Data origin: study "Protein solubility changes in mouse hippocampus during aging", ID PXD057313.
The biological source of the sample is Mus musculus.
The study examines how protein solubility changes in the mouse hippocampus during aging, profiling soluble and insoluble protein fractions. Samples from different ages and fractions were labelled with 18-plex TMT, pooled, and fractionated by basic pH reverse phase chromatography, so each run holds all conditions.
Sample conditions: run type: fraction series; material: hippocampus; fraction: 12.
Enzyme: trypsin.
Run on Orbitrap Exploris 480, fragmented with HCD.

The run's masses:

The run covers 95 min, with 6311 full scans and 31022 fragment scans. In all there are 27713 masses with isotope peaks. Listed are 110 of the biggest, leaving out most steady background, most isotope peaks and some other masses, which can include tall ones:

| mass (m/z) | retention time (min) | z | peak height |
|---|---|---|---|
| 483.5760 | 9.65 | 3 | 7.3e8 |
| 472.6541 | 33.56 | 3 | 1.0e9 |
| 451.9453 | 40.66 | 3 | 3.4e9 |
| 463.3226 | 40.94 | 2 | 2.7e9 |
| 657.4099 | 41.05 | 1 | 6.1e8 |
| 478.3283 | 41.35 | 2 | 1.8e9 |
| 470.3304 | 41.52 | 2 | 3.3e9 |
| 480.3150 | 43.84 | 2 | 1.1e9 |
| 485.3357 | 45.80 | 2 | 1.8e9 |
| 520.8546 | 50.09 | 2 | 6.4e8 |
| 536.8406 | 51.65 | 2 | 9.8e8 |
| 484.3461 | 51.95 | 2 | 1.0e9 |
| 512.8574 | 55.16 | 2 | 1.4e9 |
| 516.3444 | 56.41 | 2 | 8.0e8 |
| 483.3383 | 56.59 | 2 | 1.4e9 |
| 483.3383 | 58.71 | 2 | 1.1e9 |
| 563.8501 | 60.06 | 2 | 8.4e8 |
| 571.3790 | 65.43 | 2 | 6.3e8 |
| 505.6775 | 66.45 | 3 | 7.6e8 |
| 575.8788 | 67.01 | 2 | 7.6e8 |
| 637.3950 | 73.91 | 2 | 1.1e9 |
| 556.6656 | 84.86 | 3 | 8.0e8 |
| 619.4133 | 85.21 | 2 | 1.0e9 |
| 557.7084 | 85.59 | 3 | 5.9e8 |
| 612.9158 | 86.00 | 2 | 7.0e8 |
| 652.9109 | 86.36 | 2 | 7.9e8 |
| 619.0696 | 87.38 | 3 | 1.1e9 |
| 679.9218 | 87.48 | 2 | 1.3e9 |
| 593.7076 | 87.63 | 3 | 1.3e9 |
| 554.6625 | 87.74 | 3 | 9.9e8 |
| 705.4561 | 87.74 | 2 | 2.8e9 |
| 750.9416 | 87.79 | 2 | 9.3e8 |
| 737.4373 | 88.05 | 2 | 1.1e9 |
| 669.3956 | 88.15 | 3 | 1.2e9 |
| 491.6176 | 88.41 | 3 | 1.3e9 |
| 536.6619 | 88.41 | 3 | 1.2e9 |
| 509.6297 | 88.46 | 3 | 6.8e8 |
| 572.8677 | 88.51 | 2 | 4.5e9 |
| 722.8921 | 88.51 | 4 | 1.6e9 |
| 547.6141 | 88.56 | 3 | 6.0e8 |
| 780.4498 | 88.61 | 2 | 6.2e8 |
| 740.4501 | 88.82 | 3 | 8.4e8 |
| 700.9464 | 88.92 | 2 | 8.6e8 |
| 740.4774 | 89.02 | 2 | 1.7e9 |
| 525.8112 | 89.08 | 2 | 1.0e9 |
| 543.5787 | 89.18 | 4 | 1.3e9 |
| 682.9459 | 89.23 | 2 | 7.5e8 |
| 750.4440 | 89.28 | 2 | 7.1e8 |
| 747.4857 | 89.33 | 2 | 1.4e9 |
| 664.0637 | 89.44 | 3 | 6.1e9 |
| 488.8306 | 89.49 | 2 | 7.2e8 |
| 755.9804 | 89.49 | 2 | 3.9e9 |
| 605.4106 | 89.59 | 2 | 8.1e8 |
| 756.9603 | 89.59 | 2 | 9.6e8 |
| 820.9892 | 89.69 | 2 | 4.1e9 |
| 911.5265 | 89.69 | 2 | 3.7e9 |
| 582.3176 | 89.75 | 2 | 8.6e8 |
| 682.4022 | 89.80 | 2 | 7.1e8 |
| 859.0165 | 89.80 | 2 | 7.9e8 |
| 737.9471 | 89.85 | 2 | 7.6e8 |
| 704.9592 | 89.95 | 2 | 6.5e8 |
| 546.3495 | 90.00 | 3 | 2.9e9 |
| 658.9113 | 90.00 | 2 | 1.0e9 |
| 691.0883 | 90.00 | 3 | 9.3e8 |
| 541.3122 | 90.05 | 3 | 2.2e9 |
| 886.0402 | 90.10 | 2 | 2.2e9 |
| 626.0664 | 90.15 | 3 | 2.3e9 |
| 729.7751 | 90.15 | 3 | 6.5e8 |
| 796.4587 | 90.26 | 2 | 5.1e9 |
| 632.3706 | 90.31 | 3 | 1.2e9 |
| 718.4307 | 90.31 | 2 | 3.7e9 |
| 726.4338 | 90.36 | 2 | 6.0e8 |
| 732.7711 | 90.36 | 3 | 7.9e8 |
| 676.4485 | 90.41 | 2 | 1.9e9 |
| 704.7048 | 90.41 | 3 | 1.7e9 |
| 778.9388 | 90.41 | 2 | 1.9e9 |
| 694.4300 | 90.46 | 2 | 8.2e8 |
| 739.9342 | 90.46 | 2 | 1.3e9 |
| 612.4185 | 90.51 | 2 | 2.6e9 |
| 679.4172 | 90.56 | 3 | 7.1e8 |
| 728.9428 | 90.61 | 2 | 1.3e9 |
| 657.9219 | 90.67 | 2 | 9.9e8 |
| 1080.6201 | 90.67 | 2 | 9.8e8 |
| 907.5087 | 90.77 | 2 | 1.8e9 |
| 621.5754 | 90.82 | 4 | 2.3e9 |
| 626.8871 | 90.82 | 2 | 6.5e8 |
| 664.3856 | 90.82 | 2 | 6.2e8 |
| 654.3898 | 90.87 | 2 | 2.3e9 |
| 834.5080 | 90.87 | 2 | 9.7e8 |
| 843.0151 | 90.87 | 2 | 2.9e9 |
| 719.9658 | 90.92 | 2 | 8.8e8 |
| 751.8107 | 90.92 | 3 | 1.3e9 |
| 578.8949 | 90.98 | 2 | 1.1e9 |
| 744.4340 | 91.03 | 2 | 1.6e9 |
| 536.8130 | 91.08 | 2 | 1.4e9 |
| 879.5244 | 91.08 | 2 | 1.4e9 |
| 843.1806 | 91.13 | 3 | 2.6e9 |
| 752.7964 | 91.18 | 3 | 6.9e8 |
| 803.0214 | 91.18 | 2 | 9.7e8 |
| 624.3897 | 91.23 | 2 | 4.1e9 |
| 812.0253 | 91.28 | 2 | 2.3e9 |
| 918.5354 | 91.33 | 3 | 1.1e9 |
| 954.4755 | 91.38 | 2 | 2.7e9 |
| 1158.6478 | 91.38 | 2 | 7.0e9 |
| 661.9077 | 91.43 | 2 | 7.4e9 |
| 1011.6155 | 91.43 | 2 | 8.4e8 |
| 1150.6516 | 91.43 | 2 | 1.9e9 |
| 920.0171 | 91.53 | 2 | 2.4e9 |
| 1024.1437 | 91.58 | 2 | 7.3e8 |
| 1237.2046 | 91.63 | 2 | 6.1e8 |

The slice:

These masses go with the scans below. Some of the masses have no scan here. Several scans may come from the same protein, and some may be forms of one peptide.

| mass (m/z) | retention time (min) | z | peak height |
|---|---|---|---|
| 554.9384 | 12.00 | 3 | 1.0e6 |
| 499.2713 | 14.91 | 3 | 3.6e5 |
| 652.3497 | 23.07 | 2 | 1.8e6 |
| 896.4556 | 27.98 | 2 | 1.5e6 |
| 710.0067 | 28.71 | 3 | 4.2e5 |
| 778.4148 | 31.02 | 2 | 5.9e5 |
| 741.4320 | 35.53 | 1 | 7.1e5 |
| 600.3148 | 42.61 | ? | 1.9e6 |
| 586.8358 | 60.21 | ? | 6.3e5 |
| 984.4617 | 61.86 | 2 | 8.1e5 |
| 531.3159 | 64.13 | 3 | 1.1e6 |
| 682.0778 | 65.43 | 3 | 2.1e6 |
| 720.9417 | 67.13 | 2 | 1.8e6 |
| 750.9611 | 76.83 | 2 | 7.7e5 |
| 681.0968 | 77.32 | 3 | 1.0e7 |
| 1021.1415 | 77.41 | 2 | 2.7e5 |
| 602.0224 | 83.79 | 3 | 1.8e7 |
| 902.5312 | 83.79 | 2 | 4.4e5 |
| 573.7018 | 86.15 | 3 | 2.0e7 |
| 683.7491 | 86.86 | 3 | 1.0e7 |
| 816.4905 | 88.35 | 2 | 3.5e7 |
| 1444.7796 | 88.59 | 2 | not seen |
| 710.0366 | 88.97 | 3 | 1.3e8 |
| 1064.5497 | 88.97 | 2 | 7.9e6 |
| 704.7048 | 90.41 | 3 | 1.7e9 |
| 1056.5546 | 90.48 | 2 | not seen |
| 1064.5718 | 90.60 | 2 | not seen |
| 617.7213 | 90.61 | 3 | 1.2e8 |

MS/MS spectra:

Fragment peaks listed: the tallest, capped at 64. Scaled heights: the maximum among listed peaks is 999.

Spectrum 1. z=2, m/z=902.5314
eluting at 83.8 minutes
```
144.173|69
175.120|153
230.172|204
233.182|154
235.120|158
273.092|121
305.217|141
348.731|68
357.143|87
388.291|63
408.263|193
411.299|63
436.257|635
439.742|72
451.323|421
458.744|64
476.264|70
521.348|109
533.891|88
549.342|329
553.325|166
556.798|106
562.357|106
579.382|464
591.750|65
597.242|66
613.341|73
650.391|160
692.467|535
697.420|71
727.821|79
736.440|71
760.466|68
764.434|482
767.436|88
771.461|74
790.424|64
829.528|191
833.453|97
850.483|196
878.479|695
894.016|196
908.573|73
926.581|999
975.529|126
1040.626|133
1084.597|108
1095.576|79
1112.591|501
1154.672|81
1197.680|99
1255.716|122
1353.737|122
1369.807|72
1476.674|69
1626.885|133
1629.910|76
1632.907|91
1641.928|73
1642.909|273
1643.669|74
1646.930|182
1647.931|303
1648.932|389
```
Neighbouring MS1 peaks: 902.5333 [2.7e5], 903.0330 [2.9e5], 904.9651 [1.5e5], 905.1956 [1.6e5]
Best hit: (+304.21)-MITNNPHLQK(+304.21) (confidence 99%)
Labelled peaks:
- 235.120: int. PH
- 305.217: whole tag
- 408.263: a1
- 436.257: b1
- 451.323: y1
- 476.264: int. PHLQ
- 521.348: a2
- 549.342: b2
- 556.798: b7(2+)
- 562.357: y2-NH3
- 579.382: y2
- 613.341: b8(2+)
- 650.391: b3
- 692.467: y3
- 736.440: a4
- 764.434: b4
- 829.528: y4
- 850.483: a5
- 878.479: b5
- 894.016: parent-NH3(2+)
- 926.581: y5
- 975.529: b6
- 1040.626: y6
- 1084.597: a7
- 1112.591: b7
- 1154.672: y7
- 1255.716: y8
- 1353.737: b9

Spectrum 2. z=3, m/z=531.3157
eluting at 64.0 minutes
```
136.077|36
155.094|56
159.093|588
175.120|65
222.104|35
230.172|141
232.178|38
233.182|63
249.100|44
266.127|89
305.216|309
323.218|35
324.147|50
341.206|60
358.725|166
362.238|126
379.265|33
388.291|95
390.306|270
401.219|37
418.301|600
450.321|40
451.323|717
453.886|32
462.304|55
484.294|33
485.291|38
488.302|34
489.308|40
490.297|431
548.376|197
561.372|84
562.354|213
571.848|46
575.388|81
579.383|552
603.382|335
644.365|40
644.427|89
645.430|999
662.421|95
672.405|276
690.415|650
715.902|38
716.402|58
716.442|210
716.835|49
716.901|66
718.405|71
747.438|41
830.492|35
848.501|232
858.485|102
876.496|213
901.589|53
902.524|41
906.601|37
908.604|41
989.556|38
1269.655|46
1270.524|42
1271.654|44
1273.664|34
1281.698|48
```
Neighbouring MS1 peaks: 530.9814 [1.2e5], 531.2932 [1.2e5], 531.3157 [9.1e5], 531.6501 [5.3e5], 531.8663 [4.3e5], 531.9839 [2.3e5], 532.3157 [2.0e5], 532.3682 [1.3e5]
Best hit: (+304.21)-GQLSWHQK(+304.21) (confidence 99%)
Labelled peaks:
- 159.093: imm W
- 266.127: int. HQ
- 305.216: whole tag
- 324.147: int. WH
- 358.725: y3(2+)
- 362.238: b1
- 451.323: y1
- 462.304: a2
- 490.297: b2
- 561.372: y2-H2O
- 562.354: y2-NH3
- 575.388: a3
- 579.383: y2
- 603.382: b3
- 662.421: a4
- 672.405: b4-H2O
- 690.415: b4
- 716.442: y3
- 848.501: a5
- 858.485: b5-H2O
- 876.496: b5
- 902.524: y4
- 989.556: y5

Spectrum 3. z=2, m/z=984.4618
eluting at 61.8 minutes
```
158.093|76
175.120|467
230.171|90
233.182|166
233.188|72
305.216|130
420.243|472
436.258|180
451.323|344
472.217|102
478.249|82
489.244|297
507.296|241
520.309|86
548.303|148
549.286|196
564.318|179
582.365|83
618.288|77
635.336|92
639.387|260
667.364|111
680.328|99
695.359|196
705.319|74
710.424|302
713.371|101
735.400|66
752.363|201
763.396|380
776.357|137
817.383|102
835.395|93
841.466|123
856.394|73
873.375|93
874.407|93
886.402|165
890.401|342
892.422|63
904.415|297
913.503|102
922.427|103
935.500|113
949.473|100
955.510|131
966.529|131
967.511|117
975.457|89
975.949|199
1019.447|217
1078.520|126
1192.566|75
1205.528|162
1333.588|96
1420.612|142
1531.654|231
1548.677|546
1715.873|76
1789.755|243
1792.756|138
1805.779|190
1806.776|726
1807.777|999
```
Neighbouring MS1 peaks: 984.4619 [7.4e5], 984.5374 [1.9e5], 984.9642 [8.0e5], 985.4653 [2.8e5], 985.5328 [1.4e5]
Best hit: (+304.21)-DQSQWENASENAER (confidence 99%)
Labelled peaks:
- 158.093: y1-NH3
- 175.120: y1
- 305.216: whole tag
- 420.243: b1
- 472.217: y4-NH3
- 489.244: y4
- 520.309: a2
- 548.303: b2
- 618.288: y5
- 635.336: b3
- 705.319: y6
- 735.400: a4
- 763.396: b4
- 776.357: y7
- 873.375: y8-NH3
- 890.401: y8
- 949.473: b5
- 975.457: parent-H2O(2+)
- 975.949: parent-NH3(2+)
- 1019.447: y9
- 1078.520: b6
- 1192.566: b7
- 1205.528: y10
- 1333.588: y11
- 1420.612: y12
- 1531.654: y13-NH3
- 1548.677: y13

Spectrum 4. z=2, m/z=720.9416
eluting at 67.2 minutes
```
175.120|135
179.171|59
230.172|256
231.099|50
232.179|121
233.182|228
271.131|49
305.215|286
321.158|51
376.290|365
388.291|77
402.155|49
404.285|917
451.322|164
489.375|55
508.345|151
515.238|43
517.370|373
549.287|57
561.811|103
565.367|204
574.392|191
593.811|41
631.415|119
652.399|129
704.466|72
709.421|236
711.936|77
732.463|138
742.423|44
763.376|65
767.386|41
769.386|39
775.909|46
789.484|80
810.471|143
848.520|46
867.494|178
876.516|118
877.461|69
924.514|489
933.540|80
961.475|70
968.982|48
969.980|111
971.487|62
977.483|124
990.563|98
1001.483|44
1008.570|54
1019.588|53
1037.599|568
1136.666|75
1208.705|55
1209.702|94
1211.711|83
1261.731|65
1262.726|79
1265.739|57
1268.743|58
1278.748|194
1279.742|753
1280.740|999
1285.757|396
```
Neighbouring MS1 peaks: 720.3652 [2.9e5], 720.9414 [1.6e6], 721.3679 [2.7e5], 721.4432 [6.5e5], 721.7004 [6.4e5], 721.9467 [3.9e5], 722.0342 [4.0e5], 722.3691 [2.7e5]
Best hit: (+304.21)-VLGGTGSGGK(+304.21) (confidence 99%)
Labelled peaks:
- 305.215: whole tag
- 376.290: a1
- 404.285: b1
- 451.322: y1
- 489.375: a2
- 508.345: y2
- 517.370: b2
- 565.367: y3
- 574.392: b3
- 631.415: b4
- 652.399: y4
- 704.466: a5
- 709.421: y5
- 711.936: parent-H2O(2+)
- 732.463: b5
- 789.484: b6
- 810.471: y6
- 848.520: a7
- 867.494: y7
- 876.516: b7
- 924.514: y8
- 933.540: b8
- 990.563: b9
- 1019.588: y9-H2O
- 1037.599: y9

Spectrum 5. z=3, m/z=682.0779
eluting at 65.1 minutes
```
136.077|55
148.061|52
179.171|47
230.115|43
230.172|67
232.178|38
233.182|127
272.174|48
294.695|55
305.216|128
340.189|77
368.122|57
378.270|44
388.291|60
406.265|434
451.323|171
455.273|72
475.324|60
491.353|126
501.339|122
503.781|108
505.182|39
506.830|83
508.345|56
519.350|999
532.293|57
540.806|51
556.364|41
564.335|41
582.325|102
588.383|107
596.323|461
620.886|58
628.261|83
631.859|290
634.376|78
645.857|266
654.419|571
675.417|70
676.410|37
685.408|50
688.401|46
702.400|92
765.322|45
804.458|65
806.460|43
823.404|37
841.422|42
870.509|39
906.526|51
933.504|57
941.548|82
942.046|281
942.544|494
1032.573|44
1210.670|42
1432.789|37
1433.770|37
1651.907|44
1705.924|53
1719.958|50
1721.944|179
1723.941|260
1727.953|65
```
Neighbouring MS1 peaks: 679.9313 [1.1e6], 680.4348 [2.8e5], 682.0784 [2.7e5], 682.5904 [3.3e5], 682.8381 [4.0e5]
Best hit: (+304.21)-FK(+304.21)QVEESHK(+304.21) (confidence 90%)
Labelled peaks:
- 294.695: y2(2+)
- 305.216: whole tag
- 451.323: y1
- 506.830: b3(2+)
- 556.364: b4(2+)
- 588.383: y2
- 620.886: b5(2+)
- 675.417: y3
- 685.408: b6(2+)
- 804.458: y4
- 933.504: y5
- 1032.573: y6

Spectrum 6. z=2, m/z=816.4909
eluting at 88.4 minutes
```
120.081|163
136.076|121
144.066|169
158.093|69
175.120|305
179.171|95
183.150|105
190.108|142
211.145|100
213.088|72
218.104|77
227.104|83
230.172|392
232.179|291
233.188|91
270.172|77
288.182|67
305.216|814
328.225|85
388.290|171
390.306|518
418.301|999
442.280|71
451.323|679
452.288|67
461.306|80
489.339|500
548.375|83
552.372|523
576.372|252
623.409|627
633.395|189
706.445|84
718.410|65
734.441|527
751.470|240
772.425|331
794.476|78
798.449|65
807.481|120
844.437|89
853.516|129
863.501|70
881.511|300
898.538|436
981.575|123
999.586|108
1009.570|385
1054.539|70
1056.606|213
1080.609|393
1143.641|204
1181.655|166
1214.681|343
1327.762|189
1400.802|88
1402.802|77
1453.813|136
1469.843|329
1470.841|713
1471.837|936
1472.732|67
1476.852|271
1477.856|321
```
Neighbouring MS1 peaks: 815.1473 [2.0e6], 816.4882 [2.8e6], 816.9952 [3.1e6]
Best hit: (+304.21)-IASGTFQATK(+304.21) (confidence 99%)
Labelled peaks:
- 120.081: imm F
- 305.216: whole tag
- 390.306: a1
- 418.301: b1
- 451.323: y1
- 489.339: b2
- 548.375: a3
- 552.372: y2
- 576.372: b3
- 623.409: y3
- 633.395: b4
- 706.445: a5
- 734.441: b5
- 751.470: y4
- 807.481: parent-H2O(2+)
- 853.516: a6
- 863.501: b6-H2O
- 881.511: b6
- 898.538: y5
- 981.575: y6-H2O
- 999.586: y6
- 1009.570: b7
- 1056.606: y7
- 1080.609: b8
- 1143.641: y8
- 1181.655: b9
- 1214.681: y9

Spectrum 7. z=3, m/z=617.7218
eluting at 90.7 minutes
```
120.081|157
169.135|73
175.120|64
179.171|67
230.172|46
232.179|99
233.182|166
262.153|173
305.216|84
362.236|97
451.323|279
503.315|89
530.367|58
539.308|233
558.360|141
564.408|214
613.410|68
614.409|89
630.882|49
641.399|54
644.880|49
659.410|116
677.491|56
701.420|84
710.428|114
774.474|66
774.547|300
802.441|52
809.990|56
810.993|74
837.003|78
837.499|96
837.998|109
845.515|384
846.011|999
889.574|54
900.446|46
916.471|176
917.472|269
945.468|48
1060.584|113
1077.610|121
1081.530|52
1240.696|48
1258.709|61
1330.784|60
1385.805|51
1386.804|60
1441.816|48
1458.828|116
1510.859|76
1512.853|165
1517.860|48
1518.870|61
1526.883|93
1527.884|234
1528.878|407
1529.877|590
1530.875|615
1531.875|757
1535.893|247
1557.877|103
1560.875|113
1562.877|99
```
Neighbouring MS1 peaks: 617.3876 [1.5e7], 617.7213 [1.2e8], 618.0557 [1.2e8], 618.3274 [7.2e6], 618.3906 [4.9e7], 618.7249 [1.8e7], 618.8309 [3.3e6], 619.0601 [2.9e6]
Best hit: (+304.21)-GPVTFRDPLLK(+304.21) (confidence 99%)
Labelled peaks:
- 120.081: imm F
- 305.216: whole tag
- 362.236: b1
- 451.323: y1
- 530.367: a3
- 539.308: b7(2+)
- 558.360: b3
- 564.408: y2
- 641.399: b4-H2O
- 659.410: b4
- 677.491: y3
- 774.547: y4
- 889.574: y5
- 1060.584: b7-NH3
- 1077.610: b7

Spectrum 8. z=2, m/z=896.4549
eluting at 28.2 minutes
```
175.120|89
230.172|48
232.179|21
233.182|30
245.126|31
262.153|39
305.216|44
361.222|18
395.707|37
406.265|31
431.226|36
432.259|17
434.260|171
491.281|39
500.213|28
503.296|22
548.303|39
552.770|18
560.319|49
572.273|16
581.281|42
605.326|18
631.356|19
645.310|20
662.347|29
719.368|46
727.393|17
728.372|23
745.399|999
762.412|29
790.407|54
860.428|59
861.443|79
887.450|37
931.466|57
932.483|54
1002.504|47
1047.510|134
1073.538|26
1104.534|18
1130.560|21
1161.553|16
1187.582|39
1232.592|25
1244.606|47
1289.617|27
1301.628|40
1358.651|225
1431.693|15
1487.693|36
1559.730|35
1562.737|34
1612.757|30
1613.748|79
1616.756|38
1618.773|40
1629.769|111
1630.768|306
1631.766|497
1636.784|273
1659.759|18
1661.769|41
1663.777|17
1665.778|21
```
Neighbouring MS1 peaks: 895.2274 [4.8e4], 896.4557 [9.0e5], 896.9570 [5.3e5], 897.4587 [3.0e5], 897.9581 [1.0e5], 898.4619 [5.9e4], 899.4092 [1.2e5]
Best hit: (+304.21)-EGGGGGAAADGGAGAAVSR (confidence 99%)
Labelled peaks:
- 175.120: y1
- 245.126: y2-NH3
- 262.153: y2
- 305.216: whole tag
- 361.222: y3
- 406.265: a1
- 432.259: y4
- 434.260: b1
- 491.281: b2
- 503.296: y5
- 548.303: b3
- 560.319: y6
- 605.326: b4
- 631.356: y7
- 662.347: b5
- 719.368: b6
- 727.393: y9-H2O
- 728.372: y9-NH3
- 745.399: y9
- 762.412: a7
- 790.407: b7
- 860.428: y10
- 861.443: b8
- 887.450: parent-H2O(2+)
- 931.466: y11
- 932.483: b9
- 1002.504: y12
- 1047.510: b10
- 1073.538: y13
- 1104.534: b11
- 1130.560: y14
- 1161.553: b12
- 1187.582: y15
- 1232.592: b13
- 1244.606: y16
- 1289.617: b14
- 1301.628: y17
- 1358.651: y18
- 1431.693: b16

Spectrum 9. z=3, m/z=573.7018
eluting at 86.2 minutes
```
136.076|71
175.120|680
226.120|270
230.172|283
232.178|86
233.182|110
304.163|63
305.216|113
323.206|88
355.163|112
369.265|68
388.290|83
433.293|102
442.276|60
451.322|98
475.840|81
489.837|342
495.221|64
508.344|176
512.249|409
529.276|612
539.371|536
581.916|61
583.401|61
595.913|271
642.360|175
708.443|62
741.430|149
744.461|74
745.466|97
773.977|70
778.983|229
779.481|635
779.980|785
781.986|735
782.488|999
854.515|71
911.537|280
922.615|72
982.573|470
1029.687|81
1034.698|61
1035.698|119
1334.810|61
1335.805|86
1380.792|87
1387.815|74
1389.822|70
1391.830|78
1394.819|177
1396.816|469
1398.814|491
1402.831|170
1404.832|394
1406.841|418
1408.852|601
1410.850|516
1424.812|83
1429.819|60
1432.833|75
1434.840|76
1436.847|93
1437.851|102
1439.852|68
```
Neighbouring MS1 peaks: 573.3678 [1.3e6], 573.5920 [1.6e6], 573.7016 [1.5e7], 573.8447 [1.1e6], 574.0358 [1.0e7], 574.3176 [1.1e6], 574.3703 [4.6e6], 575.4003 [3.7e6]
Best hit: (+304.21)-K(+304.21)AGLVIPQER (confidence 99%)
Labelled peaks:
- 175.120: y1
- 304.163: y2
- 305.216: whole tag
- 355.163: int. PQE
- 369.265: b1(2+)
- 433.293: b3(2+)
- 489.837: b4(2+)
- 512.249: y4-NH3
- 529.276: y4
- 539.371: b5(2+)
- 595.913: b6(2+)
- 642.360: y5
- 741.430: y6
- 854.515: y7
- 911.537: y8
- 982.573: y9

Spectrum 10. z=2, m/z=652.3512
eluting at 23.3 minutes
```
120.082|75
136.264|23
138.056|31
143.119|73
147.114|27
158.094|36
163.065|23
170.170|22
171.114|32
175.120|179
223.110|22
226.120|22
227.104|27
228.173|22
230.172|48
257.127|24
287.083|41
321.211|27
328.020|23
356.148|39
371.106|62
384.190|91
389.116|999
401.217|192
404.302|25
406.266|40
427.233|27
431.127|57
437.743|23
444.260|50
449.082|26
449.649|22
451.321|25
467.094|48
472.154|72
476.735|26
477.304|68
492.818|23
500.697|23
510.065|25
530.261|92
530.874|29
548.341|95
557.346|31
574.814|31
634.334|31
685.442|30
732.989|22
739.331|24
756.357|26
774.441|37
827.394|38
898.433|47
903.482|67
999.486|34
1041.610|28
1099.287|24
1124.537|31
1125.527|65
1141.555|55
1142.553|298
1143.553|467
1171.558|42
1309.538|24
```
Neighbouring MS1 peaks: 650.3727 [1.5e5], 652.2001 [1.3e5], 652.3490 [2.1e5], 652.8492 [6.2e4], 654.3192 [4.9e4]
Best hit: (+304.21)-TAAPEEPER (confidence 99%)
Labelled peaks:
- 158.094: y1-NH3
- 175.120: y1
- 356.148: int. PEE
- 384.190: y3-NH3
- 401.217: y3
- 406.266: b1
- 477.304: b2
- 530.261: y4
- 548.341: b3
- 739.331: y6-NH3
- 756.357: y6
- 774.441: b5
- 827.394: y7
- 898.433: y8
- 903.482: b6

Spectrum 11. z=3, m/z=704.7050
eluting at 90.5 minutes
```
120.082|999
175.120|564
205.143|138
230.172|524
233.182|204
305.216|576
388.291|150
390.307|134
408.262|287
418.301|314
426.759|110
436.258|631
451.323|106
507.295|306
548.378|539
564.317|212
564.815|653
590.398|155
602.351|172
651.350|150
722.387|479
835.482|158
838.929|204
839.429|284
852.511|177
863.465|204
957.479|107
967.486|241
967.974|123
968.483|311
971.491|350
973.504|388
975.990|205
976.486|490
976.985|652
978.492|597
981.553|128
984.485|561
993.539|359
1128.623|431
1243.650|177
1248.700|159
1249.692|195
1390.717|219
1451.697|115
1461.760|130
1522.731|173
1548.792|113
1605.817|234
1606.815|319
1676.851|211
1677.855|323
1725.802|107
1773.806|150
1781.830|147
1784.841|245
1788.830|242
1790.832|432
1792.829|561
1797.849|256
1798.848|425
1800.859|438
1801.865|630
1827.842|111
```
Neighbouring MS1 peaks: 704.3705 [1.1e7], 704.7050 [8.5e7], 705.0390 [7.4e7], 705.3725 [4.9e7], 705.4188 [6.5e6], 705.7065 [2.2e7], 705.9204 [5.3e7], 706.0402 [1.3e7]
Best hit: (+304.21)-MAGSAFDFENMK(+304.21)R (confidence 99%)
Labelled peaks:
- 120.082: imm F
- 175.120: y1
- 305.216: whole tag
- 408.262: a1
- 426.759: y4(2+)
- 436.258: b1
- 507.295: b2
- 564.317: b3
- 564.815: y6(2+)
- 590.398: y2-NH3
- 651.350: b4
- 722.387: b5
- 835.482: y4-NH3
- 838.929: y12(2+)
- 839.429: y12(2+)+i
- 852.511: y4
- 981.553: y5
- 984.485: b7
- 1128.623: y6
- 1243.650: y7
- 1390.717: y8
- 1461.760: y9
- 1548.792: y10
- 1605.817: y11
- 1606.815: y11+i
- 1676.851: y12
- 1677.855: y12+i

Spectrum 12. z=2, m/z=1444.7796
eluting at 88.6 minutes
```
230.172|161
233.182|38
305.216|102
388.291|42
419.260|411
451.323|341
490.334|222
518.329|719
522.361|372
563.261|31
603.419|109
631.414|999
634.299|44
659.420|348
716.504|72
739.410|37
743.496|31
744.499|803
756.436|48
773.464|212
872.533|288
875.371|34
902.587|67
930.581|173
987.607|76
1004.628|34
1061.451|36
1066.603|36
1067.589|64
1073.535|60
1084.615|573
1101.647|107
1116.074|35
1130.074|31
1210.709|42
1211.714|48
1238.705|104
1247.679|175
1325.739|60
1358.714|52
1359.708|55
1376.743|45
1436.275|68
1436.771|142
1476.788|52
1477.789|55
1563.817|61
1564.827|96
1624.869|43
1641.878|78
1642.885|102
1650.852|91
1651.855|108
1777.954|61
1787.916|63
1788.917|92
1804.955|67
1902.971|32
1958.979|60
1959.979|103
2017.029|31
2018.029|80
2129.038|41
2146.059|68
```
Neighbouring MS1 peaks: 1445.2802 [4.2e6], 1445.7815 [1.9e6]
Best hit: (+304.21)-NVIIWGNHSSTQYPDVNHAK(+304.21) (confidence 99%)
Labelled peaks:
- 305.216: whole tag
- 419.260: b1
- 451.323: y1
- 490.334: a2
- 518.329: b2
- 522.361: y2
- 563.261: int. PDVNH
- 603.419: a3
- 631.414: b3
- 634.299: int. PDVNHA
- 659.420: y3
- 716.504: a4
- 744.499: b4
- 756.436: y4-NH3
- 773.464: y4
- 872.533: y5
- 902.587: a5
- 930.581: b5
- 987.607: b6
- 1066.603: y7-H2O
- 1067.589: y7-NH3
- 1084.615: y7
- 1101.647: b7
- 1210.709: a8
- 1211.714: a8+i
- 1238.705: b8
- 1247.679: y8
- 1325.739: b9
- 1358.714: y9-NH3
- 1359.708: y9-NH3+i
- 1436.275: parent-NH3(2+)
- 1436.771: parent-NH3(2+)+i
- 1476.788: y10
- 1477.789: y10+i
- 1563.817: y11
- 1564.827: y11+i
- 1641.878: b12
- 1642.885: b12+i
- 1650.852: y12
- 1651.855: y12+i
- 1787.916: y13
- 1788.917: y13+i
- 1804.955: b13
- 1958.979: y15
- 1959.979: y15+i
- 2017.029: b15

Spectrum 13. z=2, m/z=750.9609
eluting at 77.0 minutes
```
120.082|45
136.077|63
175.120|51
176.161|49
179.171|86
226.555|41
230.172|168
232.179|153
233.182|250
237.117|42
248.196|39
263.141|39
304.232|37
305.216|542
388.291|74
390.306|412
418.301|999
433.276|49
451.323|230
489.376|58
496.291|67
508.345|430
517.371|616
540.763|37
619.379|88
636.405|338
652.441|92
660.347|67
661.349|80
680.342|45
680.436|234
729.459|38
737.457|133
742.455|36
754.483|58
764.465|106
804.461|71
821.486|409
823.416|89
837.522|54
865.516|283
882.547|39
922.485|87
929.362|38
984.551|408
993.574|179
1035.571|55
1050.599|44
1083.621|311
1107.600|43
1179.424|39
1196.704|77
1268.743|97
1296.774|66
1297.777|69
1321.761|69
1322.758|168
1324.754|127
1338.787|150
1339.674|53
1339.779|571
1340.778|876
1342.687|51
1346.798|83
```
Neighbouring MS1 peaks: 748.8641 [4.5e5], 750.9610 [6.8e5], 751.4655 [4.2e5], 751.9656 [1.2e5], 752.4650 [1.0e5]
Best hit: (+304.21)-IVYGQQGK(+304.21) (confidence 99%)
Labelled peaks:
- 136.077: imm Y
- 263.141: int. VY
- 305.216: whole tag
- 390.306: a1
- 418.301: b1
- 451.323: y1
- 489.376: a2
- 508.345: y2
- 517.371: b2
- 619.379: y3-NH3
- 636.405: y3
- 652.441: a3
- 680.436: b3
- 737.457: b4
- 764.465: y4
- 804.461: y5-NH3
- 821.486: y5
- 837.522: a5
- 865.516: b5
- 984.551: y6
- 993.574: b6
- 1050.599: b7
- 1083.621: y7

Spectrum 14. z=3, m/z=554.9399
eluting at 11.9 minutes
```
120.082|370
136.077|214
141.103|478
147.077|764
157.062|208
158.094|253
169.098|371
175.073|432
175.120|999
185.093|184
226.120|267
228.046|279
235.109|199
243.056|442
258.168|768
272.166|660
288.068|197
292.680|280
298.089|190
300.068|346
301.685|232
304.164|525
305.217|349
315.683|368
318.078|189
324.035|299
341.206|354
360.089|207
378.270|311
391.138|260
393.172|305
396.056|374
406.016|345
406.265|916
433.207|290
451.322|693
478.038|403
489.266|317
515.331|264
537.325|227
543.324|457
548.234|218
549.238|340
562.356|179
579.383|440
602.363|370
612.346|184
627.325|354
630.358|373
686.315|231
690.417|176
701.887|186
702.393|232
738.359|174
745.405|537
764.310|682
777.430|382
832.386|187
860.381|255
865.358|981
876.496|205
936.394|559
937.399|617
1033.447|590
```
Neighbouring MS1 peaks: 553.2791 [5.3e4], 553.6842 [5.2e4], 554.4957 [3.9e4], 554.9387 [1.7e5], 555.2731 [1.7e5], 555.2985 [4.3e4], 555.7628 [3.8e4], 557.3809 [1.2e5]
Best hit: (+304.21)-THSPATSEDEER (confidence 99%)
Labelled peaks:
- 158.094: y1-NH3
- 175.120: y1
- 272.166: b2(2+)
- 304.164: y2
- 305.217: whole tag
- 315.683: b3(2+)
- 378.270: a1
- 406.265: b1
- 433.207: y3
- 515.331: a2
- 543.324: b2
- 548.234: y4
- 602.363: a3
- 612.346: b3-H2O
- 630.358: b3
- 764.310: y6
- 865.358: y7
- 936.394: y8
- 937.399: y8+i
- 1033.447: y9

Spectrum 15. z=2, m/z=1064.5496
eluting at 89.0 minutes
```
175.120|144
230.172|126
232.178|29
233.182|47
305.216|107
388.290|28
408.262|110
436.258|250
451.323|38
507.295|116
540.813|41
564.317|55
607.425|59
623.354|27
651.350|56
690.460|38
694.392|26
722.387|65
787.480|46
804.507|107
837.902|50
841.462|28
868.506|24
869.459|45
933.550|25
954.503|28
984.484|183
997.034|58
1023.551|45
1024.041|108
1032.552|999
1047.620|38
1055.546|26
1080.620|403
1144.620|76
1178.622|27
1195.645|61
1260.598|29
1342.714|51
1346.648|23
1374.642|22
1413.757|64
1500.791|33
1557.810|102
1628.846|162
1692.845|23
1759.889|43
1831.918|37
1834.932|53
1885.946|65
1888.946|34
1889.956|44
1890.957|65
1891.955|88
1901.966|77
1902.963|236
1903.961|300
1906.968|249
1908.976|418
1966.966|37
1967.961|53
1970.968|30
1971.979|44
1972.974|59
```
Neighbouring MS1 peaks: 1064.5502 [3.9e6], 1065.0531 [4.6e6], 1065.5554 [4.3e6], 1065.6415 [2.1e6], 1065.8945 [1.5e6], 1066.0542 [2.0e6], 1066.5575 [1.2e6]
Compared with scan 11, this peptide measures about 15.99 Da heavier. Recurring here: that scan's b1, b2, b3, b4, b5, b7 and y1. Shifted by that mass: that scan's y4 to 868.506, y6 to 1144.620, y12 to 1692.845.
Best hit: (+304.21)-MAGSAFDFENM(+15.99)K(+304.21)R (confidence 99%)
Labelled peaks:
- 175.120: y1
- 305.216: whole tag
- 408.262: a1
- 436.258: b1
- 507.295: b2
- 564.317: b3
- 607.425: y2
- 623.354: a4
- 651.350: b4
- 690.460: y3-CH4SO
- 694.392: a5
- 722.387: b5
- 804.507: y4-CH4SO
- 841.462: a6
- 868.506: y4
- 869.459: b6
- 933.550: y5-CH4SO
- 984.484: b7
- 1032.552: parent-CH4SO(2+)
- 1055.546: parent-H2O(2+)
- 1080.620: y6-CH4SO
- 1144.620: y6
- 1195.645: y7-CH4SO
- 1260.598: b9
- 1342.714: y8-CH4SO
- 1346.648: a10
- 1374.642: b10
- 1413.757: y9-CH4SO
- 1500.791: y10-CH4SO
- 1557.810: y11-CH4SO
- 1628.846: y12-CH4SO
- 1692.845: y12

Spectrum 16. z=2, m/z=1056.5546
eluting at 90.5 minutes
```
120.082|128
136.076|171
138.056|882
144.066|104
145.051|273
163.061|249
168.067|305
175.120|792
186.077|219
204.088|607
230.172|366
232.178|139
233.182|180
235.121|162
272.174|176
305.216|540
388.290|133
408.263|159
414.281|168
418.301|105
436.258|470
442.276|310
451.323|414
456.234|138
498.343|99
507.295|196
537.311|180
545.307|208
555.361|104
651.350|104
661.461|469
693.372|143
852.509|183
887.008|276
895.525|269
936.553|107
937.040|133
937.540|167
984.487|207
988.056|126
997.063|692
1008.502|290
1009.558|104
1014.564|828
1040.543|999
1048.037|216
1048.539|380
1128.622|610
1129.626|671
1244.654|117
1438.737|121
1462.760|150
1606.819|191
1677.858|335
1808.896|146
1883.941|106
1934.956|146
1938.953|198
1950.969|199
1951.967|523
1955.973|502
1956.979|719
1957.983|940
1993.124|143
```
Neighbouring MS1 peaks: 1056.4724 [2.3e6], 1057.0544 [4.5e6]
The same neutral mass as scan 11, at another charge and at about the same time. Shared peaks include scan 11's b1, b2, b4, b7, y1, y4 and y6.
Best hit: (+304.21)-MAGSAFDFENMK(+304.21)R (confidence 99%)
Labelled peaks:
- 120.082: imm F
- 175.120: y1
- 305.216: whole tag
- 408.263: a1
- 436.258: b1
- 507.295: b2
- 651.350: b4
- 852.509: y4
- 984.487: b7
- 1048.037: parent-NH3(2+)
- 1048.539: parent-NH3(2+)+i
- 1128.622: y6
- 1129.626: y6+i

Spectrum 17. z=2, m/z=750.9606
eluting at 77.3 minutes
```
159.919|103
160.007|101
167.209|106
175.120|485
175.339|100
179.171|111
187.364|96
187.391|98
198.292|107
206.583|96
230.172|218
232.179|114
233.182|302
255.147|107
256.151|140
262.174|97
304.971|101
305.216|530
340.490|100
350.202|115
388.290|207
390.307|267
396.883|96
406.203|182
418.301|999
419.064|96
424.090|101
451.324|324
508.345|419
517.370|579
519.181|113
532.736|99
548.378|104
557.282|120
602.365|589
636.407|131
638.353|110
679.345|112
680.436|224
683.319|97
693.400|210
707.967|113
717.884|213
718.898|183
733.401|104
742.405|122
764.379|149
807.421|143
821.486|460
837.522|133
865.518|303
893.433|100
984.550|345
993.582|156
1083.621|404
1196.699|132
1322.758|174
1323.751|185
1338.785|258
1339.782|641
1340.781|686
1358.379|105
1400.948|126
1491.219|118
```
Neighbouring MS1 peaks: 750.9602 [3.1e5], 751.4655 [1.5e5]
The same precursor as scan 13 and at about the same time. The peaks in common include that scan's b5, b6, y1, y2, y3, y5, y6 and y7.
Best hit: (+304.21)-IVYGQQGK(+304.21) (confidence 98%)
Labelled peaks:
- 305.216: whole tag
- 390.307: a1
- 418.301: b1
- 451.324: y1
- 508.345: y2
- 517.370: b2
- 636.407: y3
- 680.436: b3
- 821.486: y5
- 837.522: a5
- 865.518: b5
- 984.550: y6
- 993.582: b6
- 1083.621: y7

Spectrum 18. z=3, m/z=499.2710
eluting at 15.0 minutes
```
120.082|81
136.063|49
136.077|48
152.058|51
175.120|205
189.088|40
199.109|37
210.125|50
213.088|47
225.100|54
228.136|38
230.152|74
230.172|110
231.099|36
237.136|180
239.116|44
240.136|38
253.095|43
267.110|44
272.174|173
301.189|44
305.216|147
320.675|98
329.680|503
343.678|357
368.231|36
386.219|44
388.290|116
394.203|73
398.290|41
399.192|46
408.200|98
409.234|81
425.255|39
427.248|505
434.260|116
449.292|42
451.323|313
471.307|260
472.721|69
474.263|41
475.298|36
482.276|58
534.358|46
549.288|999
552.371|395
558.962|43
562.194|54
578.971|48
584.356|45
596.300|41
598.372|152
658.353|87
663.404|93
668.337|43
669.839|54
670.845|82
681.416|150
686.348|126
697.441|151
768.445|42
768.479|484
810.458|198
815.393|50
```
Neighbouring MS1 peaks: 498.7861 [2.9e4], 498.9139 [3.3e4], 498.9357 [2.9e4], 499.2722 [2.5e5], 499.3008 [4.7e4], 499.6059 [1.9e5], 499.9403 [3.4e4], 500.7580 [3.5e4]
Best hit: (+304.21)-EDHEETK(+304.21) (confidence 99%)
Labelled peaks:
- 213.088: int. ET-H2O
- 225.100: int. DH-CO
- 231.099: int. ET
- 239.116: int. HE-CO
- 253.095: int. DH
- 267.110: int. HE
- 305.216: whole tag
- 343.678: b3(2+)
- 399.192: b4-H2O(2+)
- 408.200: b4(2+)
- 434.260: b1
- 451.323: y1
- 472.721: b5(2+)
- 474.263: y5(2+)
- 534.358: y2-H2O
- 549.288: b2
- 552.371: y2
- 658.353: a3
- 663.404: y3-H2O
- 668.337: b3-H2O
- 681.416: y3
- 686.348: b3
- 810.458: y4
- 815.393: b4

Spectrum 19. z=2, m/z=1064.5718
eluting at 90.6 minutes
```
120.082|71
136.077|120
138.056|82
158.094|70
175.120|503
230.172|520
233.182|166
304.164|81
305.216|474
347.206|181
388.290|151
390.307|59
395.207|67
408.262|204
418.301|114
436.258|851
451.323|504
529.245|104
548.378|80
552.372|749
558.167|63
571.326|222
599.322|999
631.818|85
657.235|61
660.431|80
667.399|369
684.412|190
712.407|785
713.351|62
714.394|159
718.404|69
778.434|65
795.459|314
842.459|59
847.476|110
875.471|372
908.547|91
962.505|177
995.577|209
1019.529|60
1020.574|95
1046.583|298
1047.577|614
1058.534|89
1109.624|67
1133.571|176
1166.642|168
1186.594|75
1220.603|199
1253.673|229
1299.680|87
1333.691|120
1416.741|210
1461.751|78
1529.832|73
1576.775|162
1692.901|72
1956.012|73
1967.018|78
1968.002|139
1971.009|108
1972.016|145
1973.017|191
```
Best hit: (+304.21)-MYIYSGNSLQDTK(+304.21) (confidence 99%)
Labelled peaks:
- 136.077: imm Y
- 305.216: whole tag
- 408.262: a1
- 436.258: b1
- 451.323: y1
- 552.372: y2
- 571.326: a2
- 599.322: b2
- 667.399: y3
- 684.412: a3
- 712.407: b3
- 778.434: y4-NH3
- 795.459: y4
- 847.476: a4
- 875.471: b4
- 908.547: y5
- 962.505: b5
- 995.577: y6
- 1019.529: b6
- 1109.624: y7
- 1133.571: b7
- 1166.642: y8
- 1220.603: b8
- 1253.673: y9
- 1333.691: b9
- 1416.741: y10
- 1461.751: b10
- 1529.832: y11
- 1576.775: b11
- 1692.901: y12

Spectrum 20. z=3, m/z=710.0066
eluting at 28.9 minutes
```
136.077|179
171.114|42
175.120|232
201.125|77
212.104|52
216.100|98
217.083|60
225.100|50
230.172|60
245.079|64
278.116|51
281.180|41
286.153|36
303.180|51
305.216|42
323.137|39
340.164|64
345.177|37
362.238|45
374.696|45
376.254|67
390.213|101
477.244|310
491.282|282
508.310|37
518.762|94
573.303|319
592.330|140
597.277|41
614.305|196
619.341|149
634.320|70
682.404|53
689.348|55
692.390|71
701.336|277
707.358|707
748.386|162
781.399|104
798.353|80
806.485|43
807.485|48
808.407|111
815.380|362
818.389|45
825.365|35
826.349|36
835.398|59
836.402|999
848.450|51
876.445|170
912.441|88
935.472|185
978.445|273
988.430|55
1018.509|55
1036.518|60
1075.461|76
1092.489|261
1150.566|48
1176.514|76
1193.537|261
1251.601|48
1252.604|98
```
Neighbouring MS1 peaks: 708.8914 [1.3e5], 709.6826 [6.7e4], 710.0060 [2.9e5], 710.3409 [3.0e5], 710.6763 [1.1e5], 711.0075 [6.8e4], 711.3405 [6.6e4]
Best hit: (+304.21)-GETDEVTNYNSHSSQR (confidence 99%)
Labelled peaks:
- 136.077: imm Y
- 175.120: y1
- 201.125: int. VT
- 216.100: int. TN
- 217.083: int. TD
- 225.100: int. SH
- 245.079: int. DE
- 278.116: int. NY
- 286.153: y2-NH3
- 303.180: y2
- 305.216: whole tag
- 362.238: b1
- 390.213: y3
- 477.244: y4
- 491.282: b2
- 592.330: b3
- 597.277: y10(2+)
- 614.305: y5
- 689.348: b4-H2O
- 701.336: y6
- 707.358: b4
- 798.353: y7-NH3
- 808.407: a5
- 815.380: y7
- 818.389: b5-H2O
- 836.402: b5
- 935.472: b6
- 978.445: y8
- 1018.509: b7-H2O
- 1036.518: b7
- 1075.461: y9-NH3
- 1092.489: y9
- 1150.566: b8
- 1176.514: y10-NH3
- 1193.537: y10

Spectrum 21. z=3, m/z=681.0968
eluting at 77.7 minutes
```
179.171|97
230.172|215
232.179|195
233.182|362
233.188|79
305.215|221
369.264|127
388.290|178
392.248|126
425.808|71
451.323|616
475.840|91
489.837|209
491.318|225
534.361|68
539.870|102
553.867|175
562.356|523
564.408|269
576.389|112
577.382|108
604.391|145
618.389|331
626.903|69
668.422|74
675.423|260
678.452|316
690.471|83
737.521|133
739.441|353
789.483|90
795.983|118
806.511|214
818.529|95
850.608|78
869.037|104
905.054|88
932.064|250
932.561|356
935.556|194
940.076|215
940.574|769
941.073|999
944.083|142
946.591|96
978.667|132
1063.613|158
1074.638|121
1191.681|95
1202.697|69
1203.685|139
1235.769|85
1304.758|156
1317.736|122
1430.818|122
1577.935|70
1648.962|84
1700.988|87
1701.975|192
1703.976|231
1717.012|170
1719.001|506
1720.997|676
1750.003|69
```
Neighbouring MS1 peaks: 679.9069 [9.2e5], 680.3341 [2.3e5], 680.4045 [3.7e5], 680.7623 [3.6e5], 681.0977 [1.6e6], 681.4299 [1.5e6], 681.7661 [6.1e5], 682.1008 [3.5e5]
Best hit: (+304.21)-K(+304.21)LQQEQNLK(+304.21) (confidence 99%)
Labelled peaks:
- 305.215: whole tag
- 369.264: b1(2+)
- 425.808: b2(2+)
- 451.323: y1
- 489.837: b3(2+)
- 553.867: b4(2+)
- 564.408: y2
- 618.389: b5(2+)
- 675.423: parent-NH3(3+)
- 678.452: y3
- 737.521: b1
- 739.441: b7(2+)
- 789.483: y4-NH3
- 795.983: b8(2+)
- 806.511: y4
- 850.608: b2
- 935.556: y5
- 978.667: b3
- 1063.613: y6
- 1191.681: y7
- 1235.769: b5
- 1304.758: y8

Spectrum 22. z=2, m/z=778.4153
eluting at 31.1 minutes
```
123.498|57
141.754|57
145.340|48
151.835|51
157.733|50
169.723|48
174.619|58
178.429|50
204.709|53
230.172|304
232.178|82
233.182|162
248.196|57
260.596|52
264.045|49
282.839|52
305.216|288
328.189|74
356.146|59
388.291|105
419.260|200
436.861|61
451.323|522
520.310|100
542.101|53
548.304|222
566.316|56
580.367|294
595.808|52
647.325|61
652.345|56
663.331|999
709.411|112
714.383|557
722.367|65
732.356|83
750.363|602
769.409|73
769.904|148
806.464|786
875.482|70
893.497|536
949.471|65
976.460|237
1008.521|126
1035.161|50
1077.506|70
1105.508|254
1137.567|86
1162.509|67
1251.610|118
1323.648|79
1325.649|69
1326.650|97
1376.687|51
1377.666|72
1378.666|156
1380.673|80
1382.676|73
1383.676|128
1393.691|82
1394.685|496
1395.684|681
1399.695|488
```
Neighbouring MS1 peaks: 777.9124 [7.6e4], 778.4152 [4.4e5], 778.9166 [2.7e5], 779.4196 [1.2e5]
Best hit: (+304.21)-NEDSPEEK(+304.21) (confidence 99%)
Labelled peaks:
- 305.216: whole tag
- 356.146: int. PEE
- 419.260: b1
- 451.323: y1
- 520.310: a2
- 548.304: b2
- 580.367: y2
- 663.331: b3
- 709.411: y3
- 722.367: a4
- 732.356: b4-H2O
- 750.363: b4
- 769.409: parent-H2O(2+)
- 769.904: parent-NH3(2+)
- 806.464: y4
- 875.482: y5-H2O
- 893.497: y5
- 976.460: b6
- 1008.521: y6
- 1077.506: a7
- 1105.508: b7
- 1137.567: y7

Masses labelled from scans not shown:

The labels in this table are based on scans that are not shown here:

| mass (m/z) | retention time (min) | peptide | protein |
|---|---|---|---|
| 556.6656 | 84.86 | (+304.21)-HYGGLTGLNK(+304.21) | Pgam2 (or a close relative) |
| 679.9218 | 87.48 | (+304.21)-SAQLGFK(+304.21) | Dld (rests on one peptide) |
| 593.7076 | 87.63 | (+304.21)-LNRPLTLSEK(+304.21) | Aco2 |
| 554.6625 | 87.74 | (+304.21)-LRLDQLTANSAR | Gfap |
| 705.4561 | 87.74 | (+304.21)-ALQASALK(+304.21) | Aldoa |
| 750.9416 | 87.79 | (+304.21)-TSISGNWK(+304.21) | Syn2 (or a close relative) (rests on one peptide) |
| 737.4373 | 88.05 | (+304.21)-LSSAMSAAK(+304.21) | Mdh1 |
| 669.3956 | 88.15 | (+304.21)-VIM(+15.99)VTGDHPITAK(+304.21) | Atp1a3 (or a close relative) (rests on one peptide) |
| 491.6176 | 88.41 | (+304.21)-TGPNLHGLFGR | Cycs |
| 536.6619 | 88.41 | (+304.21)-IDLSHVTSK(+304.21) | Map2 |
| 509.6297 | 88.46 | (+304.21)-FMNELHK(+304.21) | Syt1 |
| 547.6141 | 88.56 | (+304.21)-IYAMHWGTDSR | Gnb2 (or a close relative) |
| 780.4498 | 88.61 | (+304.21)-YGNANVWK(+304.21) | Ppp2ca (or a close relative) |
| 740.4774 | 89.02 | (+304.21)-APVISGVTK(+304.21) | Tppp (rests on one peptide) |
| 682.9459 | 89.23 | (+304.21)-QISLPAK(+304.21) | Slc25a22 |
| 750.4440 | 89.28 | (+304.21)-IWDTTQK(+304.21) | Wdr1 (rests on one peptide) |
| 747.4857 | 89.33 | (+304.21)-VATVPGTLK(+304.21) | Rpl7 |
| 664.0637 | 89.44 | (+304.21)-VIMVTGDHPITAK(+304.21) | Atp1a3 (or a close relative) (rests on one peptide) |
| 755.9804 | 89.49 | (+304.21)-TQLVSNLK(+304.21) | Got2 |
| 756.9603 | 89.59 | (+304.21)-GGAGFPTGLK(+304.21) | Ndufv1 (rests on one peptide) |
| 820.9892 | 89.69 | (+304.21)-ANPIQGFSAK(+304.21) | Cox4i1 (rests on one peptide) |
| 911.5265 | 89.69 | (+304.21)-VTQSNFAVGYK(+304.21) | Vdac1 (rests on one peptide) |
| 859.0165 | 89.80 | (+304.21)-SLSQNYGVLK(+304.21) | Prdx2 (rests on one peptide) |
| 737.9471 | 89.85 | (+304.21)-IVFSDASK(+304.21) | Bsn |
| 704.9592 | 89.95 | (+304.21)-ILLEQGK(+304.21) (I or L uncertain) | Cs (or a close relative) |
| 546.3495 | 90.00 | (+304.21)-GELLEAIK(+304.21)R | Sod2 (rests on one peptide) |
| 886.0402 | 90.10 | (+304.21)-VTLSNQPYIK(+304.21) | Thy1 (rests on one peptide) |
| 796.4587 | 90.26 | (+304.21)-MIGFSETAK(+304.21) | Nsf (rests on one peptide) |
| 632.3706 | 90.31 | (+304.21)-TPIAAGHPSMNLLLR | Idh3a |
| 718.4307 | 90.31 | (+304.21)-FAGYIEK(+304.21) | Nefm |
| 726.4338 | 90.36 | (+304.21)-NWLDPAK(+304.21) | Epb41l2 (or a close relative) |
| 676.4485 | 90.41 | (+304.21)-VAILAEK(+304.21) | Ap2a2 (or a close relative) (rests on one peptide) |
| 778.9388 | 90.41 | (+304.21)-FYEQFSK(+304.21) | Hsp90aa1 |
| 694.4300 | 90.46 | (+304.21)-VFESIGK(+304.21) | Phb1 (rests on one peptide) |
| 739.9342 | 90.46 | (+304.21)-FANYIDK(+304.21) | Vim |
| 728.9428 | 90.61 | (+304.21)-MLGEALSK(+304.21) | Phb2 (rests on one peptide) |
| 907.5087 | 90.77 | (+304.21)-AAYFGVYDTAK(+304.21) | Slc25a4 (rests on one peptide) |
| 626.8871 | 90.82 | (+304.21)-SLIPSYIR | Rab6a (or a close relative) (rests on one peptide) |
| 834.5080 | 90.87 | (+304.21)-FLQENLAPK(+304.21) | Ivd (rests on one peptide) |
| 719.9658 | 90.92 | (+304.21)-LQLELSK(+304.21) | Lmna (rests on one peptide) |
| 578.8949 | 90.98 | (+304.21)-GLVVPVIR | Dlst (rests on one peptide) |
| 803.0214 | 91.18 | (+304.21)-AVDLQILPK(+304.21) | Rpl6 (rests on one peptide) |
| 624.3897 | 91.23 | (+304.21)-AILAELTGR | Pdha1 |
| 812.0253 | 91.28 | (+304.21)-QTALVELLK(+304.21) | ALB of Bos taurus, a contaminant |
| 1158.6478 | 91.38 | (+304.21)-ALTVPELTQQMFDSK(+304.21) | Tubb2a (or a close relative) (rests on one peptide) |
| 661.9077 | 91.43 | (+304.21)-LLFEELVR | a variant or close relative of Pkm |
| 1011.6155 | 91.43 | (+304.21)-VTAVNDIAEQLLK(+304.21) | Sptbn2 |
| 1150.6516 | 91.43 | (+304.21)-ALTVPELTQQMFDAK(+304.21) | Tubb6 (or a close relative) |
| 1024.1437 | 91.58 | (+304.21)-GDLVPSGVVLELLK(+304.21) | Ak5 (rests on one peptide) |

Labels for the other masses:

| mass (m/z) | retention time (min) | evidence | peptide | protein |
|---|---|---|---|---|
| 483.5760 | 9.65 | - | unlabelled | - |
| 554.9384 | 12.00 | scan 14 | (+304.21)-THSPATSEDEER | Shank1 |
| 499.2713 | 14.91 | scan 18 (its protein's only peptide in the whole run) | (+304.21)-EDHEETK(+304.21) | Slc20a1 (rests on one peptide) |
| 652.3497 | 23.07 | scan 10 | (+304.21)-TAAPEEPER | Shank1 |
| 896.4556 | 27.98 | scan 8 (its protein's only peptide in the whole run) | (+304.21)-EGGGGGAAADGGAGAAVSR | Ksr1 (rests on one peptide) |
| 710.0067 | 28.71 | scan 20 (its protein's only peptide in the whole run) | (+304.21)-GETDEVTNYNSHSSQR | Dixdc1 (rests on one peptide) |
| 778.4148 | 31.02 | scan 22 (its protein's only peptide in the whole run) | (+304.21)-NEDSPEEK(+304.21) | Ift88 (rests on one peptide) |
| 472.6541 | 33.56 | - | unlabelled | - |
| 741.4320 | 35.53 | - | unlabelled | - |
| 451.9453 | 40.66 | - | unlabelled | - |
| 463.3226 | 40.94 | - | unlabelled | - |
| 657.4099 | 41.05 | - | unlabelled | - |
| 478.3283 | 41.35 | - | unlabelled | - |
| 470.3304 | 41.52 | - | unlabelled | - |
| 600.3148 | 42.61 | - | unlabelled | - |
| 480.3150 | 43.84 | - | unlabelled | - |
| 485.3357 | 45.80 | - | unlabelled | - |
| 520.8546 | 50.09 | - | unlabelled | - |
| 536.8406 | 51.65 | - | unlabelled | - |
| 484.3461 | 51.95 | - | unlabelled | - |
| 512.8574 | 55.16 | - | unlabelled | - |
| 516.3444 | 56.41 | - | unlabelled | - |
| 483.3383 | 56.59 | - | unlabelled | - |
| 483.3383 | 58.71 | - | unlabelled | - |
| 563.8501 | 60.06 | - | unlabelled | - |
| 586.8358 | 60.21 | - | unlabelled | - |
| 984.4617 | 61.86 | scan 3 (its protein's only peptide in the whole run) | (+304.21)-DQSQWENASENAER | Adnp (rests on one peptide) |
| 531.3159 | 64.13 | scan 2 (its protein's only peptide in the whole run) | (+304.21)-GQLSWHQK(+304.21) | Smarcb1 (rests on one peptide) |
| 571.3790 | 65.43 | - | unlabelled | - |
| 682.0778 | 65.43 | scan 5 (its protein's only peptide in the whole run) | (+304.21)-FK(+304.21)QVEESHK(+304.21) | Olfm1 (rests on one peptide) |
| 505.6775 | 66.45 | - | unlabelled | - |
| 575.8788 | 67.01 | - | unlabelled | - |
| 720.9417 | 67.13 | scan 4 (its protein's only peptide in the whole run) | (+304.21)-VLGGTGSGGK(+304.21) | Zswim8 (rests on one peptide) |
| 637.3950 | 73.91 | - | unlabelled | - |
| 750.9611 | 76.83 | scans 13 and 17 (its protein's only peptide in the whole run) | (+304.21)-IVYGQQGK(+304.21) | Emsy (rests on one peptide) |
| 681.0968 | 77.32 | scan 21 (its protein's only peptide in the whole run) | (+304.21)-K(+304.21)LQQEQNLK(+304.21) | Ccdc177 (rests on one peptide) |
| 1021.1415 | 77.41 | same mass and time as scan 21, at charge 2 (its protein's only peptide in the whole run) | (+304.21)-K(+304.21)LQQEQNLK(+304.21) | Ccdc177 (rests on one peptide) |
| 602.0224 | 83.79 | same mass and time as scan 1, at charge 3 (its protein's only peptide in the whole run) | (+304.21)-MITNNPHLQK(+304.21) | Gpr158 (rests on one peptide) |
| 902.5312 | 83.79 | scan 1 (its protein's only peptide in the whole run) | (+304.21)-MITNNPHLQK(+304.21) | Gpr158 (rests on one peptide) |
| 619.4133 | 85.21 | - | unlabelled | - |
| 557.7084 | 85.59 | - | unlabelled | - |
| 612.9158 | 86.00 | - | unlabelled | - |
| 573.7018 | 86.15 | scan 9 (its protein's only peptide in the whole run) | (+304.21)-K(+304.21)AGLVIPQER | Mrpl45 (rests on one peptide) |
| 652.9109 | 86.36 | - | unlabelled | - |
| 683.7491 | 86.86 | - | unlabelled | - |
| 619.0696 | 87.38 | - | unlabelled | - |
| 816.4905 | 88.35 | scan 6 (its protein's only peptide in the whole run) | (+304.21)-IASGTFQATK(+304.21) | Psd3 (rests on one peptide) |
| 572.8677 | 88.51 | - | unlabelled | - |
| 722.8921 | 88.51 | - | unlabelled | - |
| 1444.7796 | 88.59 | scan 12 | (+304.21)-NVIIWGNHSSTQYPDVNHAK(+304.21) | Mdh1 |
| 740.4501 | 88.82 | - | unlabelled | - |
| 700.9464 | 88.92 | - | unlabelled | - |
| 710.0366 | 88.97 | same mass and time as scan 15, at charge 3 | (+304.21)-MAGSAFDFENM(+15.99)K(+304.21)R | Gdi1 |
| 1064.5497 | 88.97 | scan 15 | (+304.21)-MAGSAFDFENM(+15.99)K(+304.21)R | Gdi1 |
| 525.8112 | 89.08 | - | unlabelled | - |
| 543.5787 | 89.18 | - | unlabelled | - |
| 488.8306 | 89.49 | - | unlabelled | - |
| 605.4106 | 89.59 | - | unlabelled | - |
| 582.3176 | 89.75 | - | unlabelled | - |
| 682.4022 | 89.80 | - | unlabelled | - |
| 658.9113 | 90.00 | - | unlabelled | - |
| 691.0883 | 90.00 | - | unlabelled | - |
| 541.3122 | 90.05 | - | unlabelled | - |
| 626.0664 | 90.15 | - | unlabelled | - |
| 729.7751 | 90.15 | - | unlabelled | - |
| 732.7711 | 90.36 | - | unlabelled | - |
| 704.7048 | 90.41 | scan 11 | (+304.21)-MAGSAFDFENMK(+304.21)R | Gdi1 |
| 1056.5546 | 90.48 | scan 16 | (+304.21)-MAGSAFDFENMK(+304.21)R | Gdi1 |
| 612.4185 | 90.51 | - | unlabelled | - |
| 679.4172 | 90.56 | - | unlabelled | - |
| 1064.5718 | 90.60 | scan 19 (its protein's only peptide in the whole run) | (+304.21)-MYIYSGNSLQDTK(+304.21) | Phaf1 (rests on one peptide) |
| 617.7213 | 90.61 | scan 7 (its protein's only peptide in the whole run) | (+304.21)-GPVTFRDPLLK(+304.21) | Shank3 (rests on one peptide) |
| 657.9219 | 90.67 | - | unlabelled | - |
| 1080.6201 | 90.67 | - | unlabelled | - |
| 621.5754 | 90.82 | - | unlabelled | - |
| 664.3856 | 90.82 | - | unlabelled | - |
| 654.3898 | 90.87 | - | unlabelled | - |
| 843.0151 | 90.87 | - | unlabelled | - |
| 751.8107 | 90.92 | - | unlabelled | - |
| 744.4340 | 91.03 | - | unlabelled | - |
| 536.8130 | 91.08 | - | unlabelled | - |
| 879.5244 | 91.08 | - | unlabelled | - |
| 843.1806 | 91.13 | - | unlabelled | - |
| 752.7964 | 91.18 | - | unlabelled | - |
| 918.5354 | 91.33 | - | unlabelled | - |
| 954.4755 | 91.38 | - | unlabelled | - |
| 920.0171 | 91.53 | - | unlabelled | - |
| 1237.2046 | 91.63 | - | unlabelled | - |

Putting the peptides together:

- Scans 10 and 14: 2 peptides of SH3 and multiple ankyrin repeat domains protein 1 (Shank1, D3YZU1). These scans cover residues 2-13 and 1485-1493 of its 2167 residues.